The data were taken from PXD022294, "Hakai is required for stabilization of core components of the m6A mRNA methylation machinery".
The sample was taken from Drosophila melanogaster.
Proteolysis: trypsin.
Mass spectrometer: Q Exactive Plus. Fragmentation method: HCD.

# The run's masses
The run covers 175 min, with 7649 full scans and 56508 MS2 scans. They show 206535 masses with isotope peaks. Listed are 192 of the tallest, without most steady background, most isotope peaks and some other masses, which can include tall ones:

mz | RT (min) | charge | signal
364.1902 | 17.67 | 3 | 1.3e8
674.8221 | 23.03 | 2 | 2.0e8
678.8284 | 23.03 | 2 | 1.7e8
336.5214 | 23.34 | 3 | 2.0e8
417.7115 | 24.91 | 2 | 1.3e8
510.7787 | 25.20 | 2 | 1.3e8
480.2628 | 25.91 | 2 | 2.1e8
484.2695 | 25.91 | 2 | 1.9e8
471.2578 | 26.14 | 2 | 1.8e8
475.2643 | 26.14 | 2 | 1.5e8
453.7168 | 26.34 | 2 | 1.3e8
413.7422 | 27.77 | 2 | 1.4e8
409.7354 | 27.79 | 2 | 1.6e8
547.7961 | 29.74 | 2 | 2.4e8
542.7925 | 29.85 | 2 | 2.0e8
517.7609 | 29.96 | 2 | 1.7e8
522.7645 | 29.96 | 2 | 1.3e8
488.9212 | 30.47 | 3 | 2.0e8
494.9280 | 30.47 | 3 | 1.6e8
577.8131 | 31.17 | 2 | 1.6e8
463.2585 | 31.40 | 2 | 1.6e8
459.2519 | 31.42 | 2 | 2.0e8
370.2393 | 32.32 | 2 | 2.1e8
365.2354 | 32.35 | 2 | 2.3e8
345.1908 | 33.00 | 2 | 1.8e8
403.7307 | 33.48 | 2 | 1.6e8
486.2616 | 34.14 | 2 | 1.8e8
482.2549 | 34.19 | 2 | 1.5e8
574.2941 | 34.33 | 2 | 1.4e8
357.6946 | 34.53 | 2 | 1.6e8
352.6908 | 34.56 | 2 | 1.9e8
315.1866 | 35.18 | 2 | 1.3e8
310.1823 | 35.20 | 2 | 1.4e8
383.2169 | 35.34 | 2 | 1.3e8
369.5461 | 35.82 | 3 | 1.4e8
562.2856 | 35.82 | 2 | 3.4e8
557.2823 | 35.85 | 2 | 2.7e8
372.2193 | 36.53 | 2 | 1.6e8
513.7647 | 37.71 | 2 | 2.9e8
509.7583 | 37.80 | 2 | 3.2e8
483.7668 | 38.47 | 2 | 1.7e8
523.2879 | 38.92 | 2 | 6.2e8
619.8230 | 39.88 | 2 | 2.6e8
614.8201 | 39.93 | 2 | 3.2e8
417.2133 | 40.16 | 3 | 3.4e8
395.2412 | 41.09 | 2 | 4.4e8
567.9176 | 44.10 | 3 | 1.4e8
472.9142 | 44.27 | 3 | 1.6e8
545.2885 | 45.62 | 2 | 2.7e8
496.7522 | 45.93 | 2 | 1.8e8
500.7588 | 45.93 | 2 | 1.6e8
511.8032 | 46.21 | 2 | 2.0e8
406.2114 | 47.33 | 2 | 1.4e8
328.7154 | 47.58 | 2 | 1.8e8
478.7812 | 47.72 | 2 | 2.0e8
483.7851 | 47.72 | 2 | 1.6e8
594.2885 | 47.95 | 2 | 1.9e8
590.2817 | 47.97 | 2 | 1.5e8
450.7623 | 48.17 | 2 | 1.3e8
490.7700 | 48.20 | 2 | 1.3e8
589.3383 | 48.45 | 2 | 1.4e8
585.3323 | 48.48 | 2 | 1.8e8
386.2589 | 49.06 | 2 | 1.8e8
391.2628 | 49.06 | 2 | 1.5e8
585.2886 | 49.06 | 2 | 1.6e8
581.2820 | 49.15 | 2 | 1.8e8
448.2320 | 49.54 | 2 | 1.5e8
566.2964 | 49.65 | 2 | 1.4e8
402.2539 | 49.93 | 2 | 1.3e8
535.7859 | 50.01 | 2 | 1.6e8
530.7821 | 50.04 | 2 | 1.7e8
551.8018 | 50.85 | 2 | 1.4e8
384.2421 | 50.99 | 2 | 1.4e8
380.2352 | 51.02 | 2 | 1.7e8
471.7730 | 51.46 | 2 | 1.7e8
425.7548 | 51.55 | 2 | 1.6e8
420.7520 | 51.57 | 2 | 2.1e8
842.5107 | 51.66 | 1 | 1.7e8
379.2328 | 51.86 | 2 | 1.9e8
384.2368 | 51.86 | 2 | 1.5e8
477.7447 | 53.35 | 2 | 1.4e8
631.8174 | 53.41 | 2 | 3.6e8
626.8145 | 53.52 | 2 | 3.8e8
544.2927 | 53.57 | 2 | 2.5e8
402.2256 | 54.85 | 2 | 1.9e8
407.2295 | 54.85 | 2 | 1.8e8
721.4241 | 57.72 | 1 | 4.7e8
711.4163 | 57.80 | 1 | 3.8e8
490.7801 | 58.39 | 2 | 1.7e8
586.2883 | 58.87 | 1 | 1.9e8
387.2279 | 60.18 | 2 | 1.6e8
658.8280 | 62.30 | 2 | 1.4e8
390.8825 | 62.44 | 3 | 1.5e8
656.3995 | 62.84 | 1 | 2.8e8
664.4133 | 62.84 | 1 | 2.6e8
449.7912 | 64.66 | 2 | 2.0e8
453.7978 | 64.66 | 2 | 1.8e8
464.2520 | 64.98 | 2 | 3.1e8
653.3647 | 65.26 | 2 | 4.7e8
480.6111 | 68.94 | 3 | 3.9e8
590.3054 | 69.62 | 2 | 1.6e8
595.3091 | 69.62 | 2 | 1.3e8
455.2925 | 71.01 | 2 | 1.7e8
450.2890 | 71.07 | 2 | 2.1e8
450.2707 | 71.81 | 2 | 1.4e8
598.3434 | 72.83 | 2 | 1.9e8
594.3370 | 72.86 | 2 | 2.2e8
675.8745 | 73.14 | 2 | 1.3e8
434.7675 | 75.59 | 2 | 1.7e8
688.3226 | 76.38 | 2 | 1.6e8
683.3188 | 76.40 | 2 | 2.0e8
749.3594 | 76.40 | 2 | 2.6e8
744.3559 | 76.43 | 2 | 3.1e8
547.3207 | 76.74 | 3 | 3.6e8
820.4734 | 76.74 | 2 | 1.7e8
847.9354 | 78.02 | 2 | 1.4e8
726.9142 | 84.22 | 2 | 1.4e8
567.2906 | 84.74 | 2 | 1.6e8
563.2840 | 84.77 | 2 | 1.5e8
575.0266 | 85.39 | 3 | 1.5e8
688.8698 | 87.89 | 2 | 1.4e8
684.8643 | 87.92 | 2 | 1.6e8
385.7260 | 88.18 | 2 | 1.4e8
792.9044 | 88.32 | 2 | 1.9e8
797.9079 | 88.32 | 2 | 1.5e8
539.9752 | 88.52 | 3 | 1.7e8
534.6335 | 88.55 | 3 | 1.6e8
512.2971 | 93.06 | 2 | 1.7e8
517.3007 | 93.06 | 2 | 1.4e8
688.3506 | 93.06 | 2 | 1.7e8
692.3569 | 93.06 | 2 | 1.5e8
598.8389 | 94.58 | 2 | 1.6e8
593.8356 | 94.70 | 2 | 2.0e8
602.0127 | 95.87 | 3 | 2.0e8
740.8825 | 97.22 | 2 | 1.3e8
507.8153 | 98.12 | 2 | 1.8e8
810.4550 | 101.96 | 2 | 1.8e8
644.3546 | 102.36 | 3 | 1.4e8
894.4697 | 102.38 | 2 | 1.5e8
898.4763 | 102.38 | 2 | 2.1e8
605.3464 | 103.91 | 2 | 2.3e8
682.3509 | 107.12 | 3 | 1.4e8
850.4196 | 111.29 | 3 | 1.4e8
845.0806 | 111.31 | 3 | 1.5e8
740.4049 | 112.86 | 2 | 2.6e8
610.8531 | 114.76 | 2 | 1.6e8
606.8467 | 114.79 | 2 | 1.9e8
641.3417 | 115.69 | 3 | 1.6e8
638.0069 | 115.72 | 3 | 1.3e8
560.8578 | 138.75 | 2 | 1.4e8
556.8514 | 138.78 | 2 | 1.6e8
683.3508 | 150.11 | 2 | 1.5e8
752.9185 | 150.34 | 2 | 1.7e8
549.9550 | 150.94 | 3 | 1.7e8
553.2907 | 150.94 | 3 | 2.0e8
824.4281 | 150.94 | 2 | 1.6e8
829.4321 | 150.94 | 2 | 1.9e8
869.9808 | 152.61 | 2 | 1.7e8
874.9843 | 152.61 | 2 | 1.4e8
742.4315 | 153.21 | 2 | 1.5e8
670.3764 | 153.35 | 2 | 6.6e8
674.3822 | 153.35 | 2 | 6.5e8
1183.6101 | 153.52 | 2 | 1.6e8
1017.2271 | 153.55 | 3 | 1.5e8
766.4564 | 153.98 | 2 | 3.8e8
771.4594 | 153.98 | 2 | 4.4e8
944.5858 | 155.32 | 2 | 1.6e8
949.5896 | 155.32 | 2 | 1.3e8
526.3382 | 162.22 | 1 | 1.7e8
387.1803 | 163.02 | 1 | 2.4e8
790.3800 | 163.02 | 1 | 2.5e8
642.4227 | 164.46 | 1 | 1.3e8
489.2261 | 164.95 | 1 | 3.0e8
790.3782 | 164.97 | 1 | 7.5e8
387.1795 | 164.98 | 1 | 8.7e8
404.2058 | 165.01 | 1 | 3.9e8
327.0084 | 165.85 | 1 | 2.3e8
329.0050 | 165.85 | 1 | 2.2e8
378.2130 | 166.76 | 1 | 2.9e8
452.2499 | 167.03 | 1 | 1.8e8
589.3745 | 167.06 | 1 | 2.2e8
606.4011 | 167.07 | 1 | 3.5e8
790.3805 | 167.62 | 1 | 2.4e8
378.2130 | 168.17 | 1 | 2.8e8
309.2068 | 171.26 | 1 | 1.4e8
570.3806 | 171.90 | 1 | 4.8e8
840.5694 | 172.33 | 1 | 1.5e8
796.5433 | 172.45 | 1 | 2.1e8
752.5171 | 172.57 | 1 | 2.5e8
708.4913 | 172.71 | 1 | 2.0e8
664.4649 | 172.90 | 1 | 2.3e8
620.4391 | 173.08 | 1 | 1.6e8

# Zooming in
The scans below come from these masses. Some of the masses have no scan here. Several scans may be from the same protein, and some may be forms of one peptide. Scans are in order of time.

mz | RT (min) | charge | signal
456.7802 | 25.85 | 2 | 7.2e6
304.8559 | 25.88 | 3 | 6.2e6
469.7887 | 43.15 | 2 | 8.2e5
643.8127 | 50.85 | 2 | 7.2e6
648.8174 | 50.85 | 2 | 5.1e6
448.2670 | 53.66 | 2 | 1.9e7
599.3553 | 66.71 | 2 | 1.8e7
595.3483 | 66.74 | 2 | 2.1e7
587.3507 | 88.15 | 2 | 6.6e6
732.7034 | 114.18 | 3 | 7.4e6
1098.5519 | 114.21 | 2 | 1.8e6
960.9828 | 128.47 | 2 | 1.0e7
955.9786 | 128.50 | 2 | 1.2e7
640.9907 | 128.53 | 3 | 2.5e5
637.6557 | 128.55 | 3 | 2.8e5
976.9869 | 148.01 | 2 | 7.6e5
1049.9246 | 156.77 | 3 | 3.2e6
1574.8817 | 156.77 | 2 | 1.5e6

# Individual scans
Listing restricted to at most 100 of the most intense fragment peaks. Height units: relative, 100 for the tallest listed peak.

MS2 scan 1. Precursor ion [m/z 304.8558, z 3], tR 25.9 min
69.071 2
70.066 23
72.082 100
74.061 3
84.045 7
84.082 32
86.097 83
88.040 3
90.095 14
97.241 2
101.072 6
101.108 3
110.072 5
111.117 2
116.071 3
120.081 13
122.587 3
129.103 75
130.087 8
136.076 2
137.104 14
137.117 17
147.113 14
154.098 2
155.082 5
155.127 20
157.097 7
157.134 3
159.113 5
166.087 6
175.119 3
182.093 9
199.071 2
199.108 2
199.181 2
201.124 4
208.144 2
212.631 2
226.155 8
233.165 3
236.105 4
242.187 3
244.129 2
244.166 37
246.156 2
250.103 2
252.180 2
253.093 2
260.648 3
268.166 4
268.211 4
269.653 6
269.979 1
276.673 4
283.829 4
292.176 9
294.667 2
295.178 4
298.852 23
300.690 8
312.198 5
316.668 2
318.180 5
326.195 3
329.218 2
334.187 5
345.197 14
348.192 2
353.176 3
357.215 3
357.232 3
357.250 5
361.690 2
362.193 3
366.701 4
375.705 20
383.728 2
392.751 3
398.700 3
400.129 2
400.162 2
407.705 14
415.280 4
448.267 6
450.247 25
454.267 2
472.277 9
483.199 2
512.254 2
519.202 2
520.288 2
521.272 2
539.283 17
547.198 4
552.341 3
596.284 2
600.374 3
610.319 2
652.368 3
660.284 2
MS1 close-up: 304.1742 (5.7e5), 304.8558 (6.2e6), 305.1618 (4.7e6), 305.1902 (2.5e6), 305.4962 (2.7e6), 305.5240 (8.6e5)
Leading candidate: QAIKDLPK [secure, 99%]
Protein: Apoptosis inhibitor 5 homolog (cass, Q9V431)
Matched peaks:
immonium P	70.066
y1++	74.061
immonium Q-NH3	84.045
immonium K-NH3	84.082
immonium L/I	86.097
immonium D	88.040
a1	101.072
immonium K	101.108
y2++	122.587
y1-H2O	129.103
y1-NH3	130.087
y1	147.113
b2-H2O	182.093
b4-NH3++	212.631
y2-H2O	226.155
y2	244.166
b5-H2O++	269.653
y5-NH3++	292.176
b3-H2O	295.178
prec-H2O+++	298.852
y5++	300.690
b6-H2O++	326.195
internal IKD	357.215
y6++	357.232
y3	357.250
b7++	383.728
y7++	392.751
y4-H2O	454.267
y4	472.277
b5-NH3	539.283
y5	600.374
b6-NH3	652.368

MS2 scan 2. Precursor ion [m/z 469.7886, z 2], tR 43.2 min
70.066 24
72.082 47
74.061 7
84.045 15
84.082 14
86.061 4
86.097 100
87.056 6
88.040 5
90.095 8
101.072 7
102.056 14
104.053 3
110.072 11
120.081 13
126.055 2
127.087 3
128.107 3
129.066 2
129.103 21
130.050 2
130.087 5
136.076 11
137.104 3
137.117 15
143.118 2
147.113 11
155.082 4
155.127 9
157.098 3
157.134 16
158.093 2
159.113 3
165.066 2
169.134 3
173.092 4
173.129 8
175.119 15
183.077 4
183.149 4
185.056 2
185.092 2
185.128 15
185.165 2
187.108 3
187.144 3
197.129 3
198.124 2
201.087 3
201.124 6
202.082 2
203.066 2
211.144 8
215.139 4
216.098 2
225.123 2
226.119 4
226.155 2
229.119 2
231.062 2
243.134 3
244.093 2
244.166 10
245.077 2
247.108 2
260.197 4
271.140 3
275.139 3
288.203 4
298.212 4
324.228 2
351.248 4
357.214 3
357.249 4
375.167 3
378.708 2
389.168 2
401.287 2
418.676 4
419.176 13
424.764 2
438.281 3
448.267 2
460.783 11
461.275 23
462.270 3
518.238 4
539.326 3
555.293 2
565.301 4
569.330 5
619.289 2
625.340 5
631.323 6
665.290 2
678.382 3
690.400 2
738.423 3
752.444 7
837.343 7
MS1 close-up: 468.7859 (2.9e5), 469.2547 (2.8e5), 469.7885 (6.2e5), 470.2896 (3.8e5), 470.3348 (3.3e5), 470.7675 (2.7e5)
Leading candidate: [Delta:H(2)C(2)]-QAIKDLPK [outside chance, 30%]
Protein: Apoptosis inhibitor 5 homolog (cass, Q9V431), if the peptide is right
Matched peaks:
immonium P	70.066
immonium Q-NH3	84.045
immonium K-NH3	84.082
immonium L/I	86.097
immonium D	88.040
immonium Q	101.072
a1	127.087
y1-H2O	129.103
y1-NH3	130.087
y1	147.113
b1	155.082
a2	198.124
b2	226.119
y2-H2O	226.155
y2	244.166
internal IKD	357.214
y3	357.249
prec-H2O++	460.783
prec-NH3++	461.275
b5-NH3	565.301
b6-NH3	678.382

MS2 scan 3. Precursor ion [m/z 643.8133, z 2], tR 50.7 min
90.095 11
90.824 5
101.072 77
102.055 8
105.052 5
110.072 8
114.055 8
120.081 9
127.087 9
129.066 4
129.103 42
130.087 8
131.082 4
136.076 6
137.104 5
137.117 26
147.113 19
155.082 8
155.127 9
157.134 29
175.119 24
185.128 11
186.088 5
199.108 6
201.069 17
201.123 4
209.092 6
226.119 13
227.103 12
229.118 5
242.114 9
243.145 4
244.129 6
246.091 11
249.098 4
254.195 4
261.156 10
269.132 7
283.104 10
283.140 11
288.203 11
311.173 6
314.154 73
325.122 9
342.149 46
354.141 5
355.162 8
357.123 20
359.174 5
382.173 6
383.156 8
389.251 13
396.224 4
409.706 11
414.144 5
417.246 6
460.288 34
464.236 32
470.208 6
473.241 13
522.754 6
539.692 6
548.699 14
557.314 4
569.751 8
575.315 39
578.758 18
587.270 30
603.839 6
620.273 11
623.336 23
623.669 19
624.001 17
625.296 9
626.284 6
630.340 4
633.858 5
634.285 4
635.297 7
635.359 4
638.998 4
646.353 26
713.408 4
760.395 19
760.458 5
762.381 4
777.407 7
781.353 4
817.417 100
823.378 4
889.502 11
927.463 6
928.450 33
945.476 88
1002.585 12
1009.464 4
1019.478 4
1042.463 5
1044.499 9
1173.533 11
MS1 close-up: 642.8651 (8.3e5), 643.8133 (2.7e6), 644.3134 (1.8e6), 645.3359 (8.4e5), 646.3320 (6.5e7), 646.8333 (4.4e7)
Leading candidate: LC[Nethylmaleimide]QGNADATIR [secure, 99%]
Protein: Apoptosis inhibitor 5 homolog (cass, Q9V431)
Matched peaks:
immonium Q	101.072
y1	175.119
internal QG	186.088
y2	288.203
a2	314.154
b2	342.149
internal C[Nethylmaleimide]Q	357.123
y3	389.251
internal C[Nethylmaleimide]QG	414.144
y4	460.288
y9-H2O++	464.236
b3	470.208
y9++	473.241
y5	575.315
y10-NH3++	578.758
y10++	587.270
prec-NH3++	635.297
y6	646.353
y7	760.395
y8	817.417
y9-H2O	927.463
y9-NH3	928.450
y9	945.476
y10	1173.533

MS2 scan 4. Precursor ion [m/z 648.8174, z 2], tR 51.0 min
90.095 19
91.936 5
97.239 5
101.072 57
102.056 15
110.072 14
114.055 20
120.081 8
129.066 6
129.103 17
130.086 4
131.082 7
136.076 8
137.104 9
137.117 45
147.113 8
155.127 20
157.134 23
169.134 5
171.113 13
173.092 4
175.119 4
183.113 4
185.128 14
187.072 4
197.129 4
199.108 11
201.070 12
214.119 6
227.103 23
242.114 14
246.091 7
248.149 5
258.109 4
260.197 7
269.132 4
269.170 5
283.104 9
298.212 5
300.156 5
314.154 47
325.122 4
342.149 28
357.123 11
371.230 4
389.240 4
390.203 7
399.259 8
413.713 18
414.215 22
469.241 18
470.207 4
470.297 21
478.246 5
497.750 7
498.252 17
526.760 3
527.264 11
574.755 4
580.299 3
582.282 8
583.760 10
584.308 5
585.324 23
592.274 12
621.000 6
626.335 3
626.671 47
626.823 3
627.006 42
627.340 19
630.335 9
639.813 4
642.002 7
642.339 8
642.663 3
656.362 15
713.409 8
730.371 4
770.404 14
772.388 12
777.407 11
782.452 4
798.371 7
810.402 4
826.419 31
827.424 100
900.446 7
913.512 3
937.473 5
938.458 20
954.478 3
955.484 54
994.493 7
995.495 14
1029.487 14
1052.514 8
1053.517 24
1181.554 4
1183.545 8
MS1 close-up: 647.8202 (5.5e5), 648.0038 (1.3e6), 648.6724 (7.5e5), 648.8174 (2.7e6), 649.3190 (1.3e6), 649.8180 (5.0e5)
Compared with scan 3, this peptide measures about 10.01 Da heavier. Shared peaks include scan 3's b2 and b3. Shifted by that mass: scan 3's y1 to 185.128, y2 to 298.212, y3 to 399.259, y4 to 470.297, y5 to 585.324.
Leading candidate: LC[Nethylmaleimide]QGNADATIR[Label:13C(6)15N(4)] [secure, 99%]
Protein: Apoptosis inhibitor 5 homolog (cass, Q9V431)
Matched peaks:
immonium Q	101.072
y1	185.128
internal ADA	258.109
y2	298.212
a2	314.154
b2	342.149
y3	399.259
y8++	414.215
y9-H2O++	469.241
b3	470.207
y4	470.297
y9++	478.246
y10-NH3++	583.760
y5	585.324
y10++	592.274
prec-H2O++	639.813
y6	656.362
y7	770.404
y8-NH3	810.402
y8	827.424
y9-H2O	937.473
y9-NH3	938.458
y9	955.484
y10	1183.545

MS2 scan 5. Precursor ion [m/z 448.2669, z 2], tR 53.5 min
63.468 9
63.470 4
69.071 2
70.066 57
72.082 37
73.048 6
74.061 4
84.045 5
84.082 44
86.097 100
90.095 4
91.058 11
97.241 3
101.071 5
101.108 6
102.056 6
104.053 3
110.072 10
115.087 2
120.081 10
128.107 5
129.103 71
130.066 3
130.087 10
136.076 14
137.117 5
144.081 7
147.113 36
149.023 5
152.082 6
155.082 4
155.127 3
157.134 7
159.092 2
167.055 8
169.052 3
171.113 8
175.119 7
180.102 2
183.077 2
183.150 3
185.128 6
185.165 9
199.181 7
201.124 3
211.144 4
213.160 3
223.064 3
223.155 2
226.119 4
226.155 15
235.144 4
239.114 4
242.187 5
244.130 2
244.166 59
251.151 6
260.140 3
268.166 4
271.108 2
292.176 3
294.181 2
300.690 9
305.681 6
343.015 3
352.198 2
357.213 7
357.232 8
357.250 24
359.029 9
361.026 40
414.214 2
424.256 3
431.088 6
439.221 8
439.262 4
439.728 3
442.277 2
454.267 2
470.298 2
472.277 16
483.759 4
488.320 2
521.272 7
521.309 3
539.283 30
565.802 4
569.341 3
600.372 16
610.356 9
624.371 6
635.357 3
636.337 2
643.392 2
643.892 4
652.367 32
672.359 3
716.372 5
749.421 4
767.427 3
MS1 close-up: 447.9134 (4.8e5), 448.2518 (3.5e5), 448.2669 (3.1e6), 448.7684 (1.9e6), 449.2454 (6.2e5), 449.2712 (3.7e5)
Against scan 1, this peptide measures about 17.03 Da lighter. Shared peaks include that scan's y1, y2, y3, y4, y5, y5++ and y6++.
Leading candidate: [Gln->pyro-Glu]-QAIKDLPK [secure, 99%]
Protein: Apoptosis inhibitor 5 homolog (cass, Q9V431)
Matched peaks:
immonium P	70.066
a1	84.045
immonium K-NH3	84.082
immonium L/I	86.097
immonium Q	101.071
immonium K	101.108
y1-H2O	129.103
y1-NH3	130.087
y1	147.113
a2	155.082
internal AI-CO	157.134
b2	183.077
internal LP-CO	183.150
internal AI	185.128
internal LP	211.144
y2-H2O	226.155
internal IK	242.187
internal KD	244.130
y2	244.166
a3	268.166
y5-NH3++	292.176
y5++	300.690
internal IKD	357.213
y6++	357.232
y3	357.250
b4	424.256
prec-H2O++	439.262
y4-H2O	454.267
internal IKDL	470.298
y4	472.277
b5-H2O	521.272
b5	539.283
y5	600.372
a6	624.371
b6	652.367
b7	749.421

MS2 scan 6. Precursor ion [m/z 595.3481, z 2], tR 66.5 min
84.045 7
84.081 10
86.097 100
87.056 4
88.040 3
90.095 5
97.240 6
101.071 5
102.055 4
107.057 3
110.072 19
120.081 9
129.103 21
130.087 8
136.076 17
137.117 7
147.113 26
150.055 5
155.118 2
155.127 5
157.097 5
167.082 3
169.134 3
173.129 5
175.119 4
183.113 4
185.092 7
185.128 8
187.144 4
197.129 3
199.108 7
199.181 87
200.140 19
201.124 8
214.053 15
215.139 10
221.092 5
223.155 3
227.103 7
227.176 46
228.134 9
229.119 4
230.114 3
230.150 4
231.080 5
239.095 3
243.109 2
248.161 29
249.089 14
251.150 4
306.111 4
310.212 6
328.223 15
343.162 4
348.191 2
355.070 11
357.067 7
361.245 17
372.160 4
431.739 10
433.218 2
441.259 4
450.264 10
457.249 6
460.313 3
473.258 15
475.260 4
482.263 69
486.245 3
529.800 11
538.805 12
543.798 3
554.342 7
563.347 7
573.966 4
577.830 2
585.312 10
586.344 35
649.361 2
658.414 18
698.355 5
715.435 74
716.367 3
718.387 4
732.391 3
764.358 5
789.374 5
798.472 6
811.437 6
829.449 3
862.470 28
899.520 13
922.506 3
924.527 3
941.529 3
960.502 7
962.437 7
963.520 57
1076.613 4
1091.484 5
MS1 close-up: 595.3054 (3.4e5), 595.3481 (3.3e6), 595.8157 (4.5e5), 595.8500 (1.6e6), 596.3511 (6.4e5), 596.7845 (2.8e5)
Leading candidate: LLTM[Oxidation]GPTVITK [secure, 99%]
Protein: Apoptosis inhibitor 5 homolog (cass, Q9V431)
Matched peaks:
immonium K-NH3	84.081
immonium L/I	86.097
y1-H2O	129.103
y1-NH3	130.087
y1	147.113
internal TV-CO	173.129
internal TV-H2O	183.113
internal LT-CO	187.144
internal LT-H2O	197.129
internal PT	199.108
a2	199.181
internal TV	201.124
internal LT	215.139
b2	227.176
y2-H2O	230.150
internal TM[Oxidation]-H2O	231.080
y2	248.161
internal TM[Oxidation]	249.089
internal TM[Oxidation]G	306.111
b3-H2O	310.212
b3	328.223
y3	361.245
y8++	431.739
y9-CH4SO++	450.264
b4-H2O	457.249
y4	460.313
y9-H2O++	473.258
b4	475.260
y9++	482.263
y10-H2O++	529.800
y10++	538.805
prec-CH4SO++	563.347
prec-H2O++	586.344
y6	658.414
y7	715.435
y8-CH4SO	798.472
b8-H2O	811.437
b8	829.449
y8	862.470
y9-CH4SO	899.520
b9-H2O	924.527
y9	963.520
y10	1076.613

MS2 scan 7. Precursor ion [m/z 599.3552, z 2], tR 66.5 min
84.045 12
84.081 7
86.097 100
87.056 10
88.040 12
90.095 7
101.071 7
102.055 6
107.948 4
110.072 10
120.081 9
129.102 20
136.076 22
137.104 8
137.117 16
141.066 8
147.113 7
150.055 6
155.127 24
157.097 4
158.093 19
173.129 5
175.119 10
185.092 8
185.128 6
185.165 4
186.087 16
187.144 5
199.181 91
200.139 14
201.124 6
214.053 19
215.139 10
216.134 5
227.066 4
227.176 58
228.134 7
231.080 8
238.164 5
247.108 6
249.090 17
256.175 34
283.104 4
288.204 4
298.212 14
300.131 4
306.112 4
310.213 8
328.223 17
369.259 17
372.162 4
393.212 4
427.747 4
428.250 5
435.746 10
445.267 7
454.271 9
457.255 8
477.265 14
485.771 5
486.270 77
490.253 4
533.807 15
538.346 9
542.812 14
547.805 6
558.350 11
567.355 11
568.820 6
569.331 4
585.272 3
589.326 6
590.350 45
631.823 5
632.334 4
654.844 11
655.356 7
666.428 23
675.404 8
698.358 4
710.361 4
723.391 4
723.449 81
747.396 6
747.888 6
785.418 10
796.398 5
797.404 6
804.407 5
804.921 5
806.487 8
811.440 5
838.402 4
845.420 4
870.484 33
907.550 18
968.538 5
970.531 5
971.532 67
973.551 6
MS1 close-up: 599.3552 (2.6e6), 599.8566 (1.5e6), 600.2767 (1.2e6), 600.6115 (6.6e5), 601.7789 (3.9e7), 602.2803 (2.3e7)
Relative to scan 6, this peptide measures about 8.01 Da heavier. The peaks in common include that scan's b2 and b3. Moved by the same mass: that scan's y1 to 155.127, y2 to 256.175, y3 to 369.259, y6 to 666.428, y7 to 723.449.
Leading candidate: LLTM[Oxidation]GPTVITK[Label:13C(6)15N(2)] [secure, 99%]
Protein: Apoptosis inhibitor 5 homolog (cass, Q9V431)
Matched peaks:
immonium L/I	86.097
y1-H2O	137.117
y1	155.127
internal TV-CO	173.129
internal LT-CO	187.144
a2	199.181
internal TV	201.124
internal LT	215.139
b2	227.176
internal TM[Oxidation]-H2O	231.080
y2-H2O	238.164
internal TM[Oxidation]	249.090
y2	256.175
internal TM[Oxidation]G	306.112
b3-H2O	310.213
b3	328.223
y3	369.259
y8++	435.746
y9-CH4SO++	454.271
y9-H2O++	477.265
y9++	486.270
y10-H2O++	533.807
y10++	542.812
prec-CH4SO++	567.355
prec-H2O++	590.350
y6	666.428
y7	723.449
y8-CH4SO	806.487
b8-H2O	811.440
y8	870.484
y9	971.532

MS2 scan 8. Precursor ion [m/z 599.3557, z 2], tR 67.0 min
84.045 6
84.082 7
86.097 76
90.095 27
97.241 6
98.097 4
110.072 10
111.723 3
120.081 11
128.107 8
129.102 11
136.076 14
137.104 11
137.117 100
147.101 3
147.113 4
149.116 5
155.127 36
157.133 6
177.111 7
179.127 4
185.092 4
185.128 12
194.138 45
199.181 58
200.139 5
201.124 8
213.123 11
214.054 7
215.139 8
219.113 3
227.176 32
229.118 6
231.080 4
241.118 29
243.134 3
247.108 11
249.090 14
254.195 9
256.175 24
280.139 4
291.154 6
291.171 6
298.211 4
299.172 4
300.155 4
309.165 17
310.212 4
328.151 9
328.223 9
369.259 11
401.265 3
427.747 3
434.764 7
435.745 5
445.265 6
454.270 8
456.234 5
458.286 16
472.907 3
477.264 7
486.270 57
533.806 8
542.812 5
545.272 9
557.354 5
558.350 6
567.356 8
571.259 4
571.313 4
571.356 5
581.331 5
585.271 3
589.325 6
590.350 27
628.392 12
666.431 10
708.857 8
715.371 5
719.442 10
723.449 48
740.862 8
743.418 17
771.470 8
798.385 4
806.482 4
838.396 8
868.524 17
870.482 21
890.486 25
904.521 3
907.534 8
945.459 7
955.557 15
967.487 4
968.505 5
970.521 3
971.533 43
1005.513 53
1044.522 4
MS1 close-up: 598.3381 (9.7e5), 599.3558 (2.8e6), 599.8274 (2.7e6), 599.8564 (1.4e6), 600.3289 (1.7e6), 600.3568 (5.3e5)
The same precursor as scan 7 and at about the same time. Shared peaks include scan 7's y3, y6, y7, y8, y8++, y9, y9++ and y10++.
Leading candidate: LLTM[Oxidation]GPTVITK[Label:13C(6)15N(2)] [secure, 99%]
Protein: Apoptosis inhibitor 5 homolog (cass, Q9V431)
Matched peaks:
immonium L/I	86.097
y1-H2O	137.117
y1	155.127
a2	199.181
b2	227.176
y2	256.175
b3-H2O	310.212
b3	328.223
y3	369.259
y8++	435.745
y9-CH4SO++	454.270
y9-H2O++	477.264
y9++	486.270
y10-H2O++	533.806
y10++	542.812
prec-CH4SO++	567.356
prec-H2O++	590.350
y6	666.431
y7	723.449
y8-CH4SO	806.482
y8	870.482
y9-CH4SO	907.534
y9	971.533

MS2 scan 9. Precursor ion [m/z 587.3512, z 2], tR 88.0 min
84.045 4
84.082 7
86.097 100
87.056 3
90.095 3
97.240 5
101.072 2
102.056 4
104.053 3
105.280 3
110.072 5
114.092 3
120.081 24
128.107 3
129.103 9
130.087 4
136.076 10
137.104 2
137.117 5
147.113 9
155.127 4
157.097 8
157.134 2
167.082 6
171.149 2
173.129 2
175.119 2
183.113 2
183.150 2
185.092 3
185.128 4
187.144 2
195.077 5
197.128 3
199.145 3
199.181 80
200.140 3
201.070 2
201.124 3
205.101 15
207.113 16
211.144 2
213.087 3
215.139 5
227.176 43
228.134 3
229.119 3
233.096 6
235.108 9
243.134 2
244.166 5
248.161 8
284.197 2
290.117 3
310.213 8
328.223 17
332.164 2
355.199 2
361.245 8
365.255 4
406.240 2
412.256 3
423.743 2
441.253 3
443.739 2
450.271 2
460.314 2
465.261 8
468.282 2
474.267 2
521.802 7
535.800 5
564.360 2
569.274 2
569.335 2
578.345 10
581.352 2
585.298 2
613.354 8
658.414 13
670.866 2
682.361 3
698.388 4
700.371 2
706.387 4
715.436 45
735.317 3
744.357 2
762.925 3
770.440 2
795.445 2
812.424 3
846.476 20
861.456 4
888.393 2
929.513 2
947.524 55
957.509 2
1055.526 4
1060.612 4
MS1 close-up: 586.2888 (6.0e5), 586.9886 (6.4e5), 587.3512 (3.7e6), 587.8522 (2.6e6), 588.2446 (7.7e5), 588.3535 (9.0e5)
Against scan 6, this peptide measures about 15.99 Da lighter. Recurring here: scan 6's b2, b3, y1, y2, y3, y4, y6 and y7. Shifted by that mass, divided by the ion's charge: that scan's y8 to 846.476, y8++ to 423.743, y9 to 947.524, y9++ to 474.267, y10 to 1060.612.
Leading candidate: LLTMGPTVITK [secure, 99%]
Protein: Apoptosis inhibitor 5 homolog (cass, Q9V431)
Matched peaks:
immonium K-NH3	84.082
immonium L/I	86.097
immonium M	104.053
y1-H2O	129.103
y1-NH3	130.087
y1	147.113
internal TV-CO	173.129
internal TV-H2O	183.113
internal LT-CO	187.144
internal LT-H2O	197.128
a2	199.181
internal TV	201.124
internal TM-CO	205.101
internal LT	215.139
b2	227.176
internal TM	233.096
y2	248.161
internal TMG	290.117
b3-H2O	310.213
b3	328.223
internal GPTV	355.199
y3	361.245
y8++	423.743
b4-H2O	441.253
y4	460.314
y9-H2O++	465.261
y9++	474.267
y10-H2O++	521.802
prec-H2O++	578.345
y6	658.414
y7	715.436
b8-H2O	795.445
y8	846.476
y9-H2O	929.513
y9	947.524
y10	1060.612

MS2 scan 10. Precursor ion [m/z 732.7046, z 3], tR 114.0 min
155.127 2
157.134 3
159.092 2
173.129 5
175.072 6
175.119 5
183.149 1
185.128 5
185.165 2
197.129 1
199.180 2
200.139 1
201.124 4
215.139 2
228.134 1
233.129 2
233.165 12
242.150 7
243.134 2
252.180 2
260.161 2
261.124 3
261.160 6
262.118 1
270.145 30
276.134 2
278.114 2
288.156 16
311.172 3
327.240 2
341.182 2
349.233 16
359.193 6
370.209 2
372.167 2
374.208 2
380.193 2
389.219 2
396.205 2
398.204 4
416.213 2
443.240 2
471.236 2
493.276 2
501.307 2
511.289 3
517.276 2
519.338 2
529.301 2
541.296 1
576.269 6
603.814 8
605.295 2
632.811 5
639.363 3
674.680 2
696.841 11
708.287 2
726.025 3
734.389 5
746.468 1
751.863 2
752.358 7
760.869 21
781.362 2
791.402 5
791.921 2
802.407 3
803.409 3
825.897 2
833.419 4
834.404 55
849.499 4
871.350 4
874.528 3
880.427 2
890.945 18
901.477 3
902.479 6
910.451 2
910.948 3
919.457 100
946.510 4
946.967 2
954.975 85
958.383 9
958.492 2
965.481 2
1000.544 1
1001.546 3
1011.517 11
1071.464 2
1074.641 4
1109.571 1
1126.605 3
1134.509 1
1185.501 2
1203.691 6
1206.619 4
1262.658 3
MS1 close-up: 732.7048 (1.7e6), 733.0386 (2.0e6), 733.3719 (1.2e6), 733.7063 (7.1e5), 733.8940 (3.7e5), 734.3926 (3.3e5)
Leading candidate: SSIAGLFQQISTGDETTRER [secure, 99%]
Protein: Apoptosis inhibitor 5 homolog (cass, Q9V431)
Matched peaks:
internal IA-CO	157.134
internal SI-CO	173.129
b2	175.072
y1	175.119
internal IA	185.128
internal SI	201.124
internal LF-CO	233.165
internal QI	242.150
a3	260.161
internal LF	261.160
b3-H2O	270.145
internal FQ	276.134
b3	288.156
b4-H2O	341.182
b4	359.193
internal QQI	370.209
internal LFQ	389.219
y6++	396.205
b5-H2O	398.204
b5	416.213
y3-NH3	443.240
a6	501.307
b6-H2O	511.289
internal LFQQ	517.276
b6	529.301
y10++	576.269
y11++	632.811
y18+++	674.680
y12++	696.841
y13-H2O++	751.863
y13-NH3++	752.358
y13++	760.869
y6	791.402
y14-NH3++	825.897
y14++	834.404
y15++	890.945
y16-H2O++	910.451
y16-NH3++	910.948
y16++	919.457
b18++	946.967
y17++	954.975
y18++	1011.517
y10-NH3	1134.509

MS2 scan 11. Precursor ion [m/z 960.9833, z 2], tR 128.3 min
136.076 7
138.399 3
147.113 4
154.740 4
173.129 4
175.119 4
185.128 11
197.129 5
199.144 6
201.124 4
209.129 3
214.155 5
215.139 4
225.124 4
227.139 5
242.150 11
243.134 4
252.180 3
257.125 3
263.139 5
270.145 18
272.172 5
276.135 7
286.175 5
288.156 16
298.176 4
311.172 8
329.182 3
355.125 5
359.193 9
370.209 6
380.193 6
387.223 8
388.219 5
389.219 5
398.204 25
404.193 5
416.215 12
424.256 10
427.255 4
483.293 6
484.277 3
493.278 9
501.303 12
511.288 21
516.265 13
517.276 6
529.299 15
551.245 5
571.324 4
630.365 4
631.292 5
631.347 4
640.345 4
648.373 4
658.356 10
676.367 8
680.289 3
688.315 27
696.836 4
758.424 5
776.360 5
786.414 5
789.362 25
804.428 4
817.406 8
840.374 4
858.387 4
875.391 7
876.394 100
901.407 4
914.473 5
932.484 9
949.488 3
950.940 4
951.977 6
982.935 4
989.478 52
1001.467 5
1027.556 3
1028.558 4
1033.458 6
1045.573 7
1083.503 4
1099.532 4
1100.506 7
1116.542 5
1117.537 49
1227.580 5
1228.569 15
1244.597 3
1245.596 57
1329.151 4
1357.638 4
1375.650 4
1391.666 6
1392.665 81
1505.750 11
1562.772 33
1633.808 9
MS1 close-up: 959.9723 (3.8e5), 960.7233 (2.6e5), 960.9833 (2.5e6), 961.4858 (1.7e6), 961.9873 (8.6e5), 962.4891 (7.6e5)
Compared with scan 10, the neutral mass is about 275.14 Da lighter. Recurring here: scan 10's b3, b4, b5 and b6. Shifted by that mass, divided by the ion's charge: that scan's y6 to 516.265 (y4 here), y14++ to 696.836 (y12++ here), y17++ to 817.406 (y15++ here).
Leading candidate: SSIAGLFQQISTGDETTR[Label:13C(6)15N(4)] [secure, 99%]
Protein: Apoptosis inhibitor 5 homolog (cass, Q9V431)
Matched peaks:
internal SI-CO	173.129
y1	185.128
internal SI	201.124
internal QI-CO	214.155
internal QI	242.150
internal QQ	257.125
b3-H2O	270.145
internal FQ	276.135
y2	286.175
b3	288.156
internal QIS-H2O	311.172
internal QIS	329.182
b4	359.193
internal QQI	370.209
y3	387.223
a5	388.219
internal LFQ	389.219
b5-H2O	398.204
internal FQQ	404.193
b5	416.215
a6	501.303
b6-H2O	511.288
y4	516.265
internal LFQQ	517.276
b6	529.299
y5	631.292
a7	648.373
b7-H2O	658.356
b7	676.367
y6	688.315
y12++	696.836
b8-H2O	786.414
y7	789.362
b8	804.428
y15++	817.406
y8-H2O	858.387
y8	876.394
b9-H2O	914.473
b9	932.484
prec-H2O++	951.977
y9	989.478
b10-H2O	1027.556
b10-H2O 13C	1028.558
b10	1045.573
y10-H2O	1099.532
y10-NH3	1100.506
y10	1117.537
y11-H2O	1227.580
y11-NH3	1228.569
y11	1245.596
y12-NH3	1375.650
y12	1392.665
y13	1505.750
y14	1562.772
y15	1633.808

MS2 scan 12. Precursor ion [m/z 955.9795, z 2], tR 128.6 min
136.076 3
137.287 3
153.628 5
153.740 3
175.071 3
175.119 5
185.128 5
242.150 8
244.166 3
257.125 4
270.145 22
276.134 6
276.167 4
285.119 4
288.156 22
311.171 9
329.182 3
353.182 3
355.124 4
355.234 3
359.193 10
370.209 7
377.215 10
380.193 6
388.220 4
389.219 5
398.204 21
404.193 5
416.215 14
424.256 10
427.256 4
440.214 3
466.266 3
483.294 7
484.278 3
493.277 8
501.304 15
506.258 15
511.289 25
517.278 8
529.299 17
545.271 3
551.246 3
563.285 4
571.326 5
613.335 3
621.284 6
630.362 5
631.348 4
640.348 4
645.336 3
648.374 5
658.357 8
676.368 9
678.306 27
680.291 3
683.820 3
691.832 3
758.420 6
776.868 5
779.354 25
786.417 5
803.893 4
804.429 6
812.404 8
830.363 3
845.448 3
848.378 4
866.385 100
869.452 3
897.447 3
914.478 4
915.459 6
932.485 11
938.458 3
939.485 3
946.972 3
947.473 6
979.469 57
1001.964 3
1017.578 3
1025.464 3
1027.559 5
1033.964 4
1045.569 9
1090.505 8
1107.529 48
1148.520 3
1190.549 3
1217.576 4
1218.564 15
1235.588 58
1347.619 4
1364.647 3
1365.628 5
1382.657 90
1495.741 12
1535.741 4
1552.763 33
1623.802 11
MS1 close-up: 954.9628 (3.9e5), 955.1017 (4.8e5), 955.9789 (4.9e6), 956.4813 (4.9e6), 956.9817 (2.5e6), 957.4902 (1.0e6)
Compared with scan 11, the neutral mass is about 10.01 Da lighter. Recurring here: scan 11's b3, b4, b5, b6, b7, b8, b9 and b10. Moved by the same mass: that scan's y1 to 175.119, y2 to 276.167, y3 to 377.215, y4 to 506.258, y5 to 621.284.
Leading candidate: SSIAGLFQQISTGDETTR [secure, 99%]
Protein: Apoptosis inhibitor 5 homolog (cass, Q9V431)
Matched peaks:
b2	175.071
y1	175.119
internal IA	185.128
internal QI	242.150
internal QQ	257.125
b3-H2O	270.145
internal FQ	276.134
y2	276.167
b3	288.156
internal QIS-H2O	311.171
internal QIS	329.182
internal IAGL	355.234
b4	359.193
internal QQI	370.209
y3	377.215
a5	388.220
internal LFQ	389.219
b5-H2O	398.204
internal FQQ	404.193
b5	416.215
a6	501.304
y4	506.258
b6-H2O	511.289
internal LFQQ	517.278
b6	529.299
y5	621.284
a7	648.374
b7-H2O	658.357
b7	676.368
y6	678.306
y12++	691.832
y7	779.354
b8-H2O	786.417
y15-NH3++	803.893
b8	804.429
y15++	812.404
y8-H2O	848.378
y8	866.385
b9-H2O	914.478
b9-NH3	915.459
b9	932.485
prec-H2O++	946.972
y9	979.469
a10	1017.578
b10-H2O	1027.559
b10	1045.569
y10-NH3	1090.505
y10	1107.529
y11-H2O	1217.576
y11-NH3	1218.564
y11	1235.588
y12-H2O	1364.647
y12-NH3	1365.628
y12	1382.657
y13	1495.741
y14-NH3	1535.741
y14	1552.763
y15	1623.802

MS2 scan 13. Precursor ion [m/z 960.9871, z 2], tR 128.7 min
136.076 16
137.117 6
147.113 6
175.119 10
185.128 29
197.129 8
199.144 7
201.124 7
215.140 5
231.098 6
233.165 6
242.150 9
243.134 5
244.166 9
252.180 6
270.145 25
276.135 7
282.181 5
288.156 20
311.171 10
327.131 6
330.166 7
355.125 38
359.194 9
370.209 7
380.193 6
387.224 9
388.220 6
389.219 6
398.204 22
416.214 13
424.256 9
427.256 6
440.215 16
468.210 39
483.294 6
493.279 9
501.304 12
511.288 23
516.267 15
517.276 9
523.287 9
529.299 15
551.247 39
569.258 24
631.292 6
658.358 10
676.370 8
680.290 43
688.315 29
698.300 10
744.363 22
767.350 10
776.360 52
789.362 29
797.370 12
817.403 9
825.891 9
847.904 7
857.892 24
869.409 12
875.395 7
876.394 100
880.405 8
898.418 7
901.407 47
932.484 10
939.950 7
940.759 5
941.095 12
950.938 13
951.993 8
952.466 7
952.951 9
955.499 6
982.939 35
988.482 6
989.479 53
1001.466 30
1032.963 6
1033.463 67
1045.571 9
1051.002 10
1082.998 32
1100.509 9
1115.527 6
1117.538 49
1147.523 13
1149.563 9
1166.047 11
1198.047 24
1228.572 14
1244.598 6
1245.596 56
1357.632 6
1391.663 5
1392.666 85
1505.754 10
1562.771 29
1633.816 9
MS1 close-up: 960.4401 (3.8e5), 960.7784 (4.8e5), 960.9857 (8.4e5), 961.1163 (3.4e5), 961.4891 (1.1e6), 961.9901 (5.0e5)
Same precursor as scan 11 and at about the same time. Recurring here: that scan's y9, y10, y11, y12, y13, y14, y15 and y15++.
Leading candidate: SSIAGLFQQISTGDETTR[Label:13C(6)15N(4)] [secure, 99%]
Protein: Apoptosis inhibitor 5 homolog (cass, Q9V431)
Matched peaks:
y1	185.128
internal SI	201.124
internal ET	231.098
internal QI	242.150
b3-H2O	270.145
internal FQ	276.135
b3	288.156
b4	359.194
internal QQI	370.209
y3	387.224
a5	388.220
internal LFQ	389.219
b5-H2O	398.204
b5	416.214
a6	501.304
b6-H2O	511.288
y4	516.267
internal LFQQ	517.276
b6	529.299
y5	631.292
b7-H2O	658.358
b7	676.370
y6	688.315
y7	789.362
y15++	817.403
y8	876.394
b9	932.484
prec-NH3++	952.466
y9	989.479
b10	1045.571
y10-NH3	1100.509
y10	1117.538
y11-NH3	1228.572
y11	1245.596
y12	1392.666
y13	1505.754
y14	1562.771
y15	1633.816

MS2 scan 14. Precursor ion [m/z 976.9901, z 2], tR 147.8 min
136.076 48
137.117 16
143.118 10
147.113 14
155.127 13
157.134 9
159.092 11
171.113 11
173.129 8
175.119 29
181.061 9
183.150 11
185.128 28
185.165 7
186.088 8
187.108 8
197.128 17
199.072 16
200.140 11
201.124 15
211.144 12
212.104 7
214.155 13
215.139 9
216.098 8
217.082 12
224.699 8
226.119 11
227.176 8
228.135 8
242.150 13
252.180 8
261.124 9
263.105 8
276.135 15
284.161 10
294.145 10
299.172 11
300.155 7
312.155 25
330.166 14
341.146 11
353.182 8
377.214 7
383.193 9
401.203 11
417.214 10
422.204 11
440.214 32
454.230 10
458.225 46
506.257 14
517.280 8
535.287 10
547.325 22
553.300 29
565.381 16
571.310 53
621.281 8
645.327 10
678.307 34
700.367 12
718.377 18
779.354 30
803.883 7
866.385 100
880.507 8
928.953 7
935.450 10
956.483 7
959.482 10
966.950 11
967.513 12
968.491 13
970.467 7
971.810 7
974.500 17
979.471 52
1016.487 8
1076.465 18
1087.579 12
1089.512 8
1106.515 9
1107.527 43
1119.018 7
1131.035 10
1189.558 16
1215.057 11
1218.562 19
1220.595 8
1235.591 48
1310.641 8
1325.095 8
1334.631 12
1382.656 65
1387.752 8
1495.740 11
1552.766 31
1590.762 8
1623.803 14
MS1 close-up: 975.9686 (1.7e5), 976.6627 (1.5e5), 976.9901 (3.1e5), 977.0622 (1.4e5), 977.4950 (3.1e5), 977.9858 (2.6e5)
Relative to scan 12, this peptide measures about 42.02 Da heavier. The peaks in common include scan 12's y8, y9, y10, y11, y12, y13, y14 and y15. Moved by the same mass: that scan's b4 to 401.203, b5 to 458.225, b6 to 571.310, b7 to 718.377, b9 to 974.500.
Leading candidate: [Acetyl]-SSIAGLFQQISTGDETTR [favoured, 70%]
Protein: Apoptosis inhibitor 5 homolog (cass, Q9V431), if the peptide is right
Matched peaks:
internal GL-CO	143.118
internal IA-CO	157.134
internal GL	171.113
internal SI-CO	173.129
y1	175.119
internal IA	185.128
b2-H2O	199.072
internal SI	201.124
internal QI-CO	214.155
b2	217.082
internal QI	242.150
internal FQ	276.135
b3-H2O	312.155
b3	330.166
y3	377.214
b4-H2O	383.193
b4	401.203
b5-H2O	440.214
b5	458.225
y4	506.257
internal LFQQ	517.280
b6-H2O	553.300
b6	571.310
y5	621.281
y6	678.307
b7-H2O	700.367
b7	718.377
y7	779.354
y15-NH3++	803.883
y8	866.385
b9-H2O	956.483
b9	974.500
y9	979.471
b10	1087.579
y10-H2O	1089.512
y10	1107.527
y11-NH3	1218.562
y11	1235.591
y12	1382.656
y13	1495.740
y14	1552.766
y15	1623.803

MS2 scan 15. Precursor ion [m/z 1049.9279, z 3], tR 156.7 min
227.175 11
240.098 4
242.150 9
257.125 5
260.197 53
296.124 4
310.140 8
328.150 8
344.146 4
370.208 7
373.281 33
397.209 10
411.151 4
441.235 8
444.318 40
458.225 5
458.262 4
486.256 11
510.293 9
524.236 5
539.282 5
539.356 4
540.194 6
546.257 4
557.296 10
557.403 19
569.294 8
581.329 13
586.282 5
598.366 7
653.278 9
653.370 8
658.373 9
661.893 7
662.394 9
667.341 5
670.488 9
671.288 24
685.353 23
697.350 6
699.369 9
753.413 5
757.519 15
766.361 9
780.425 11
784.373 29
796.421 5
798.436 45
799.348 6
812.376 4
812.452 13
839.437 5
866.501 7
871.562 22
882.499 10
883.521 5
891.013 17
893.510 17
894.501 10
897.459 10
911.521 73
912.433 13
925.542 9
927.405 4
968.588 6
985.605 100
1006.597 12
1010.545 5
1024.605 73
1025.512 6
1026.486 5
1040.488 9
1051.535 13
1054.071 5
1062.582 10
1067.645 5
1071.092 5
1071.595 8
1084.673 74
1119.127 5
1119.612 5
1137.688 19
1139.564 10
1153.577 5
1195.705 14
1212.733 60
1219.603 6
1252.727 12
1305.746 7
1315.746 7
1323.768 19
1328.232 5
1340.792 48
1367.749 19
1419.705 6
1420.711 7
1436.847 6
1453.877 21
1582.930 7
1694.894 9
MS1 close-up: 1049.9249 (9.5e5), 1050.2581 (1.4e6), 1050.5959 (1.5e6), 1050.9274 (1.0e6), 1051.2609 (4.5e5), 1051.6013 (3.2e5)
Leading candidate: VGDTLAQLLILDDPTELQQVNNSLLAIIK [secure, 99%]
Protein: Apoptosis inhibitor 5 homolog (cass, Q9V431)
Matched peaks:
internal LL	227.175
internal QL	242.150
internal QQ	257.125
y2	260.197
internal PTE-H2O	310.140
internal PTE	328.150
internal LDD	344.146
internal LQQ	370.208
y3	373.281
internal PTEL	441.235
y4	444.318
a5	458.262
b5	486.256
b6-H2O	539.282
b6	557.296
y5	557.403
internal PTELQ	569.294
y12-H2O++	661.893
y12-H2O++ 13C	662.394
b7-H2O	667.341
y6	670.488
b7	685.353
internal PTELQQ	697.350
y7	757.519
b8-H2O	780.425
b8	798.436
y8	871.562
y16-NH3++	882.499
a9	883.521
y16++	891.013
b9-H2O	893.510
b9-NH3	894.501
b9	911.521
y9	985.605
b10-H2O	1006.597
b10	1024.605
y19-NH3++	1054.071
y19++	1062.582
y10-NH3	1067.645
y10	1084.673
y20++	1119.127
b11	1137.688
y11-NH3	1195.705
y11	1212.733
b12	1252.727
y12-NH3	1323.768
y12	1340.792
b13	1367.749
y13-NH3	1436.847
y13	1453.877
y14	1582.930
b16	1694.894

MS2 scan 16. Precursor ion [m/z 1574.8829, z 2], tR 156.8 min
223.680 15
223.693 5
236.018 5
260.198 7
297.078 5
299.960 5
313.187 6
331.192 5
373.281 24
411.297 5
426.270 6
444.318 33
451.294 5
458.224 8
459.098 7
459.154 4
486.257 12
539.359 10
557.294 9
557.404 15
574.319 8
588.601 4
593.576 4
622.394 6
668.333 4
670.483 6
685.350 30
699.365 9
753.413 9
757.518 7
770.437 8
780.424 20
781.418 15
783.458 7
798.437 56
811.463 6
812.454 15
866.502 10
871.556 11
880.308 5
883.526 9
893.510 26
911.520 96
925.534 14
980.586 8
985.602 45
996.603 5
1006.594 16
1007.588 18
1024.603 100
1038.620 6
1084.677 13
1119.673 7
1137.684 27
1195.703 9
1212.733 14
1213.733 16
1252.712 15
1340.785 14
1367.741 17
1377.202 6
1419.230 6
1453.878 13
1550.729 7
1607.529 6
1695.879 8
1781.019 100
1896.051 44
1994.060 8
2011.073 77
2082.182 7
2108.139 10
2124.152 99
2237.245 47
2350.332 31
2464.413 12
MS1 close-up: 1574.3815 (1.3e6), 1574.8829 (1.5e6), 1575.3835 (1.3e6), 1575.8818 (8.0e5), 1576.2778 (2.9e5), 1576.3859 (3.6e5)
Leading candidate: VGDTLAQLLILDDPTELQQVNNSLLAIIK selected as M+1 [secure, 99%]
Protein: Apoptosis inhibitor 5 homolog (cass, Q9V431)
Matched peaks:
y2	260.198
internal LAQ	313.187
y3	373.281
internal LLAI	411.297
internal LAQL	426.270
y4	444.318
b5	486.257
b6	557.294
y5	557.404
b7-NH3	668.333
y6	670.483
b7	685.350
y7	757.518
a8	770.437
b8-H2O	780.424
b8-NH3	781.418
y14-NH3++	783.458
b8	798.437
y8	871.556
a9	883.526
b9-H2O	893.510
b9	911.520
y9	985.602
b10-H2O	1006.594
b10-NH3	1007.588
b10	1024.603
y10	1084.677
b11-H2O	1119.673
b11	1137.684
y11-NH3	1195.703
y11	1212.733
y11 13C	1213.733
b12	1252.712
y12	1340.785
b13	1367.741
y13	1453.878
y16	1781.019
y17	1896.051
y18-NH3	1994.060
y18	2011.073
y19	2124.152
y20	2237.245
y21	2350.332

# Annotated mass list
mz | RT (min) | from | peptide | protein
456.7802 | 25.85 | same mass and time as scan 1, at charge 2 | QAIKDLPK | cass
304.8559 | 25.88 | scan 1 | QAIKDLPK | cass
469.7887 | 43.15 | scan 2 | [Delta:H(2)C(2)]-QAIKDLPK (only a guess) | cass, if the peptide is right
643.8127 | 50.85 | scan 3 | LC[Nethylmaleimide]QGNADATIR | cass
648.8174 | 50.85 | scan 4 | LC[Nethylmaleimide]QGNADATIR[Label:13C(6)15N(4)] | cass
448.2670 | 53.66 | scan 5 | [Gln->pyro-Glu]-QAIKDLPK | cass
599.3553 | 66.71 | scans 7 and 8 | LLTM[Oxidation]GPTVITK[Label:13C(6)15N(2)] | cass
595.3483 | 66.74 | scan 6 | LLTM[Oxidation]GPTVITK | cass
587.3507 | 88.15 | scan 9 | LLTMGPTVITK | cass
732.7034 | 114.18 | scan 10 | SSIAGLFQQISTGDETTRER | cass
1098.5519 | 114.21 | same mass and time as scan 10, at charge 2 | SSIAGLFQQISTGDETTRER | cass
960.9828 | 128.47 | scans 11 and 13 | SSIAGLFQQISTGDETTR[Label:13C(6)15N(4)] | cass
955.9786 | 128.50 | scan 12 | SSIAGLFQQISTGDETTR | cass
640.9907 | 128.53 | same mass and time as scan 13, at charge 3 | SSIAGLFQQISTGDETTR[Label:13C(6)15N(4)] | cass
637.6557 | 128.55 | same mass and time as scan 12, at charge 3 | SSIAGLFQQISTGDETTR | cass
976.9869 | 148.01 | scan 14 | [Acetyl]-SSIAGLFQQISTGDETTR (uncertain) | cass, if the peptide is right
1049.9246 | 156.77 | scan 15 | VGDTLAQLLILDDPTELQQVNNSLLAIIK | cass
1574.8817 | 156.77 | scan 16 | VGDTLAQLLILDDPTELQQVNNSLLAIIK selected as M+1 | cass

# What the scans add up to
- Scans 1, 3, 4, 5, 6, 7, 8, 9, 10, 11, 12, 13, 15 and 16: 6 peptides of Apoptosis inhibitor 5 homolog (cass, Q9V431). These scans cover residues 81-128, 133-152 and 161-171 of its 536 residues. Scans 2 and 14 may belong here too.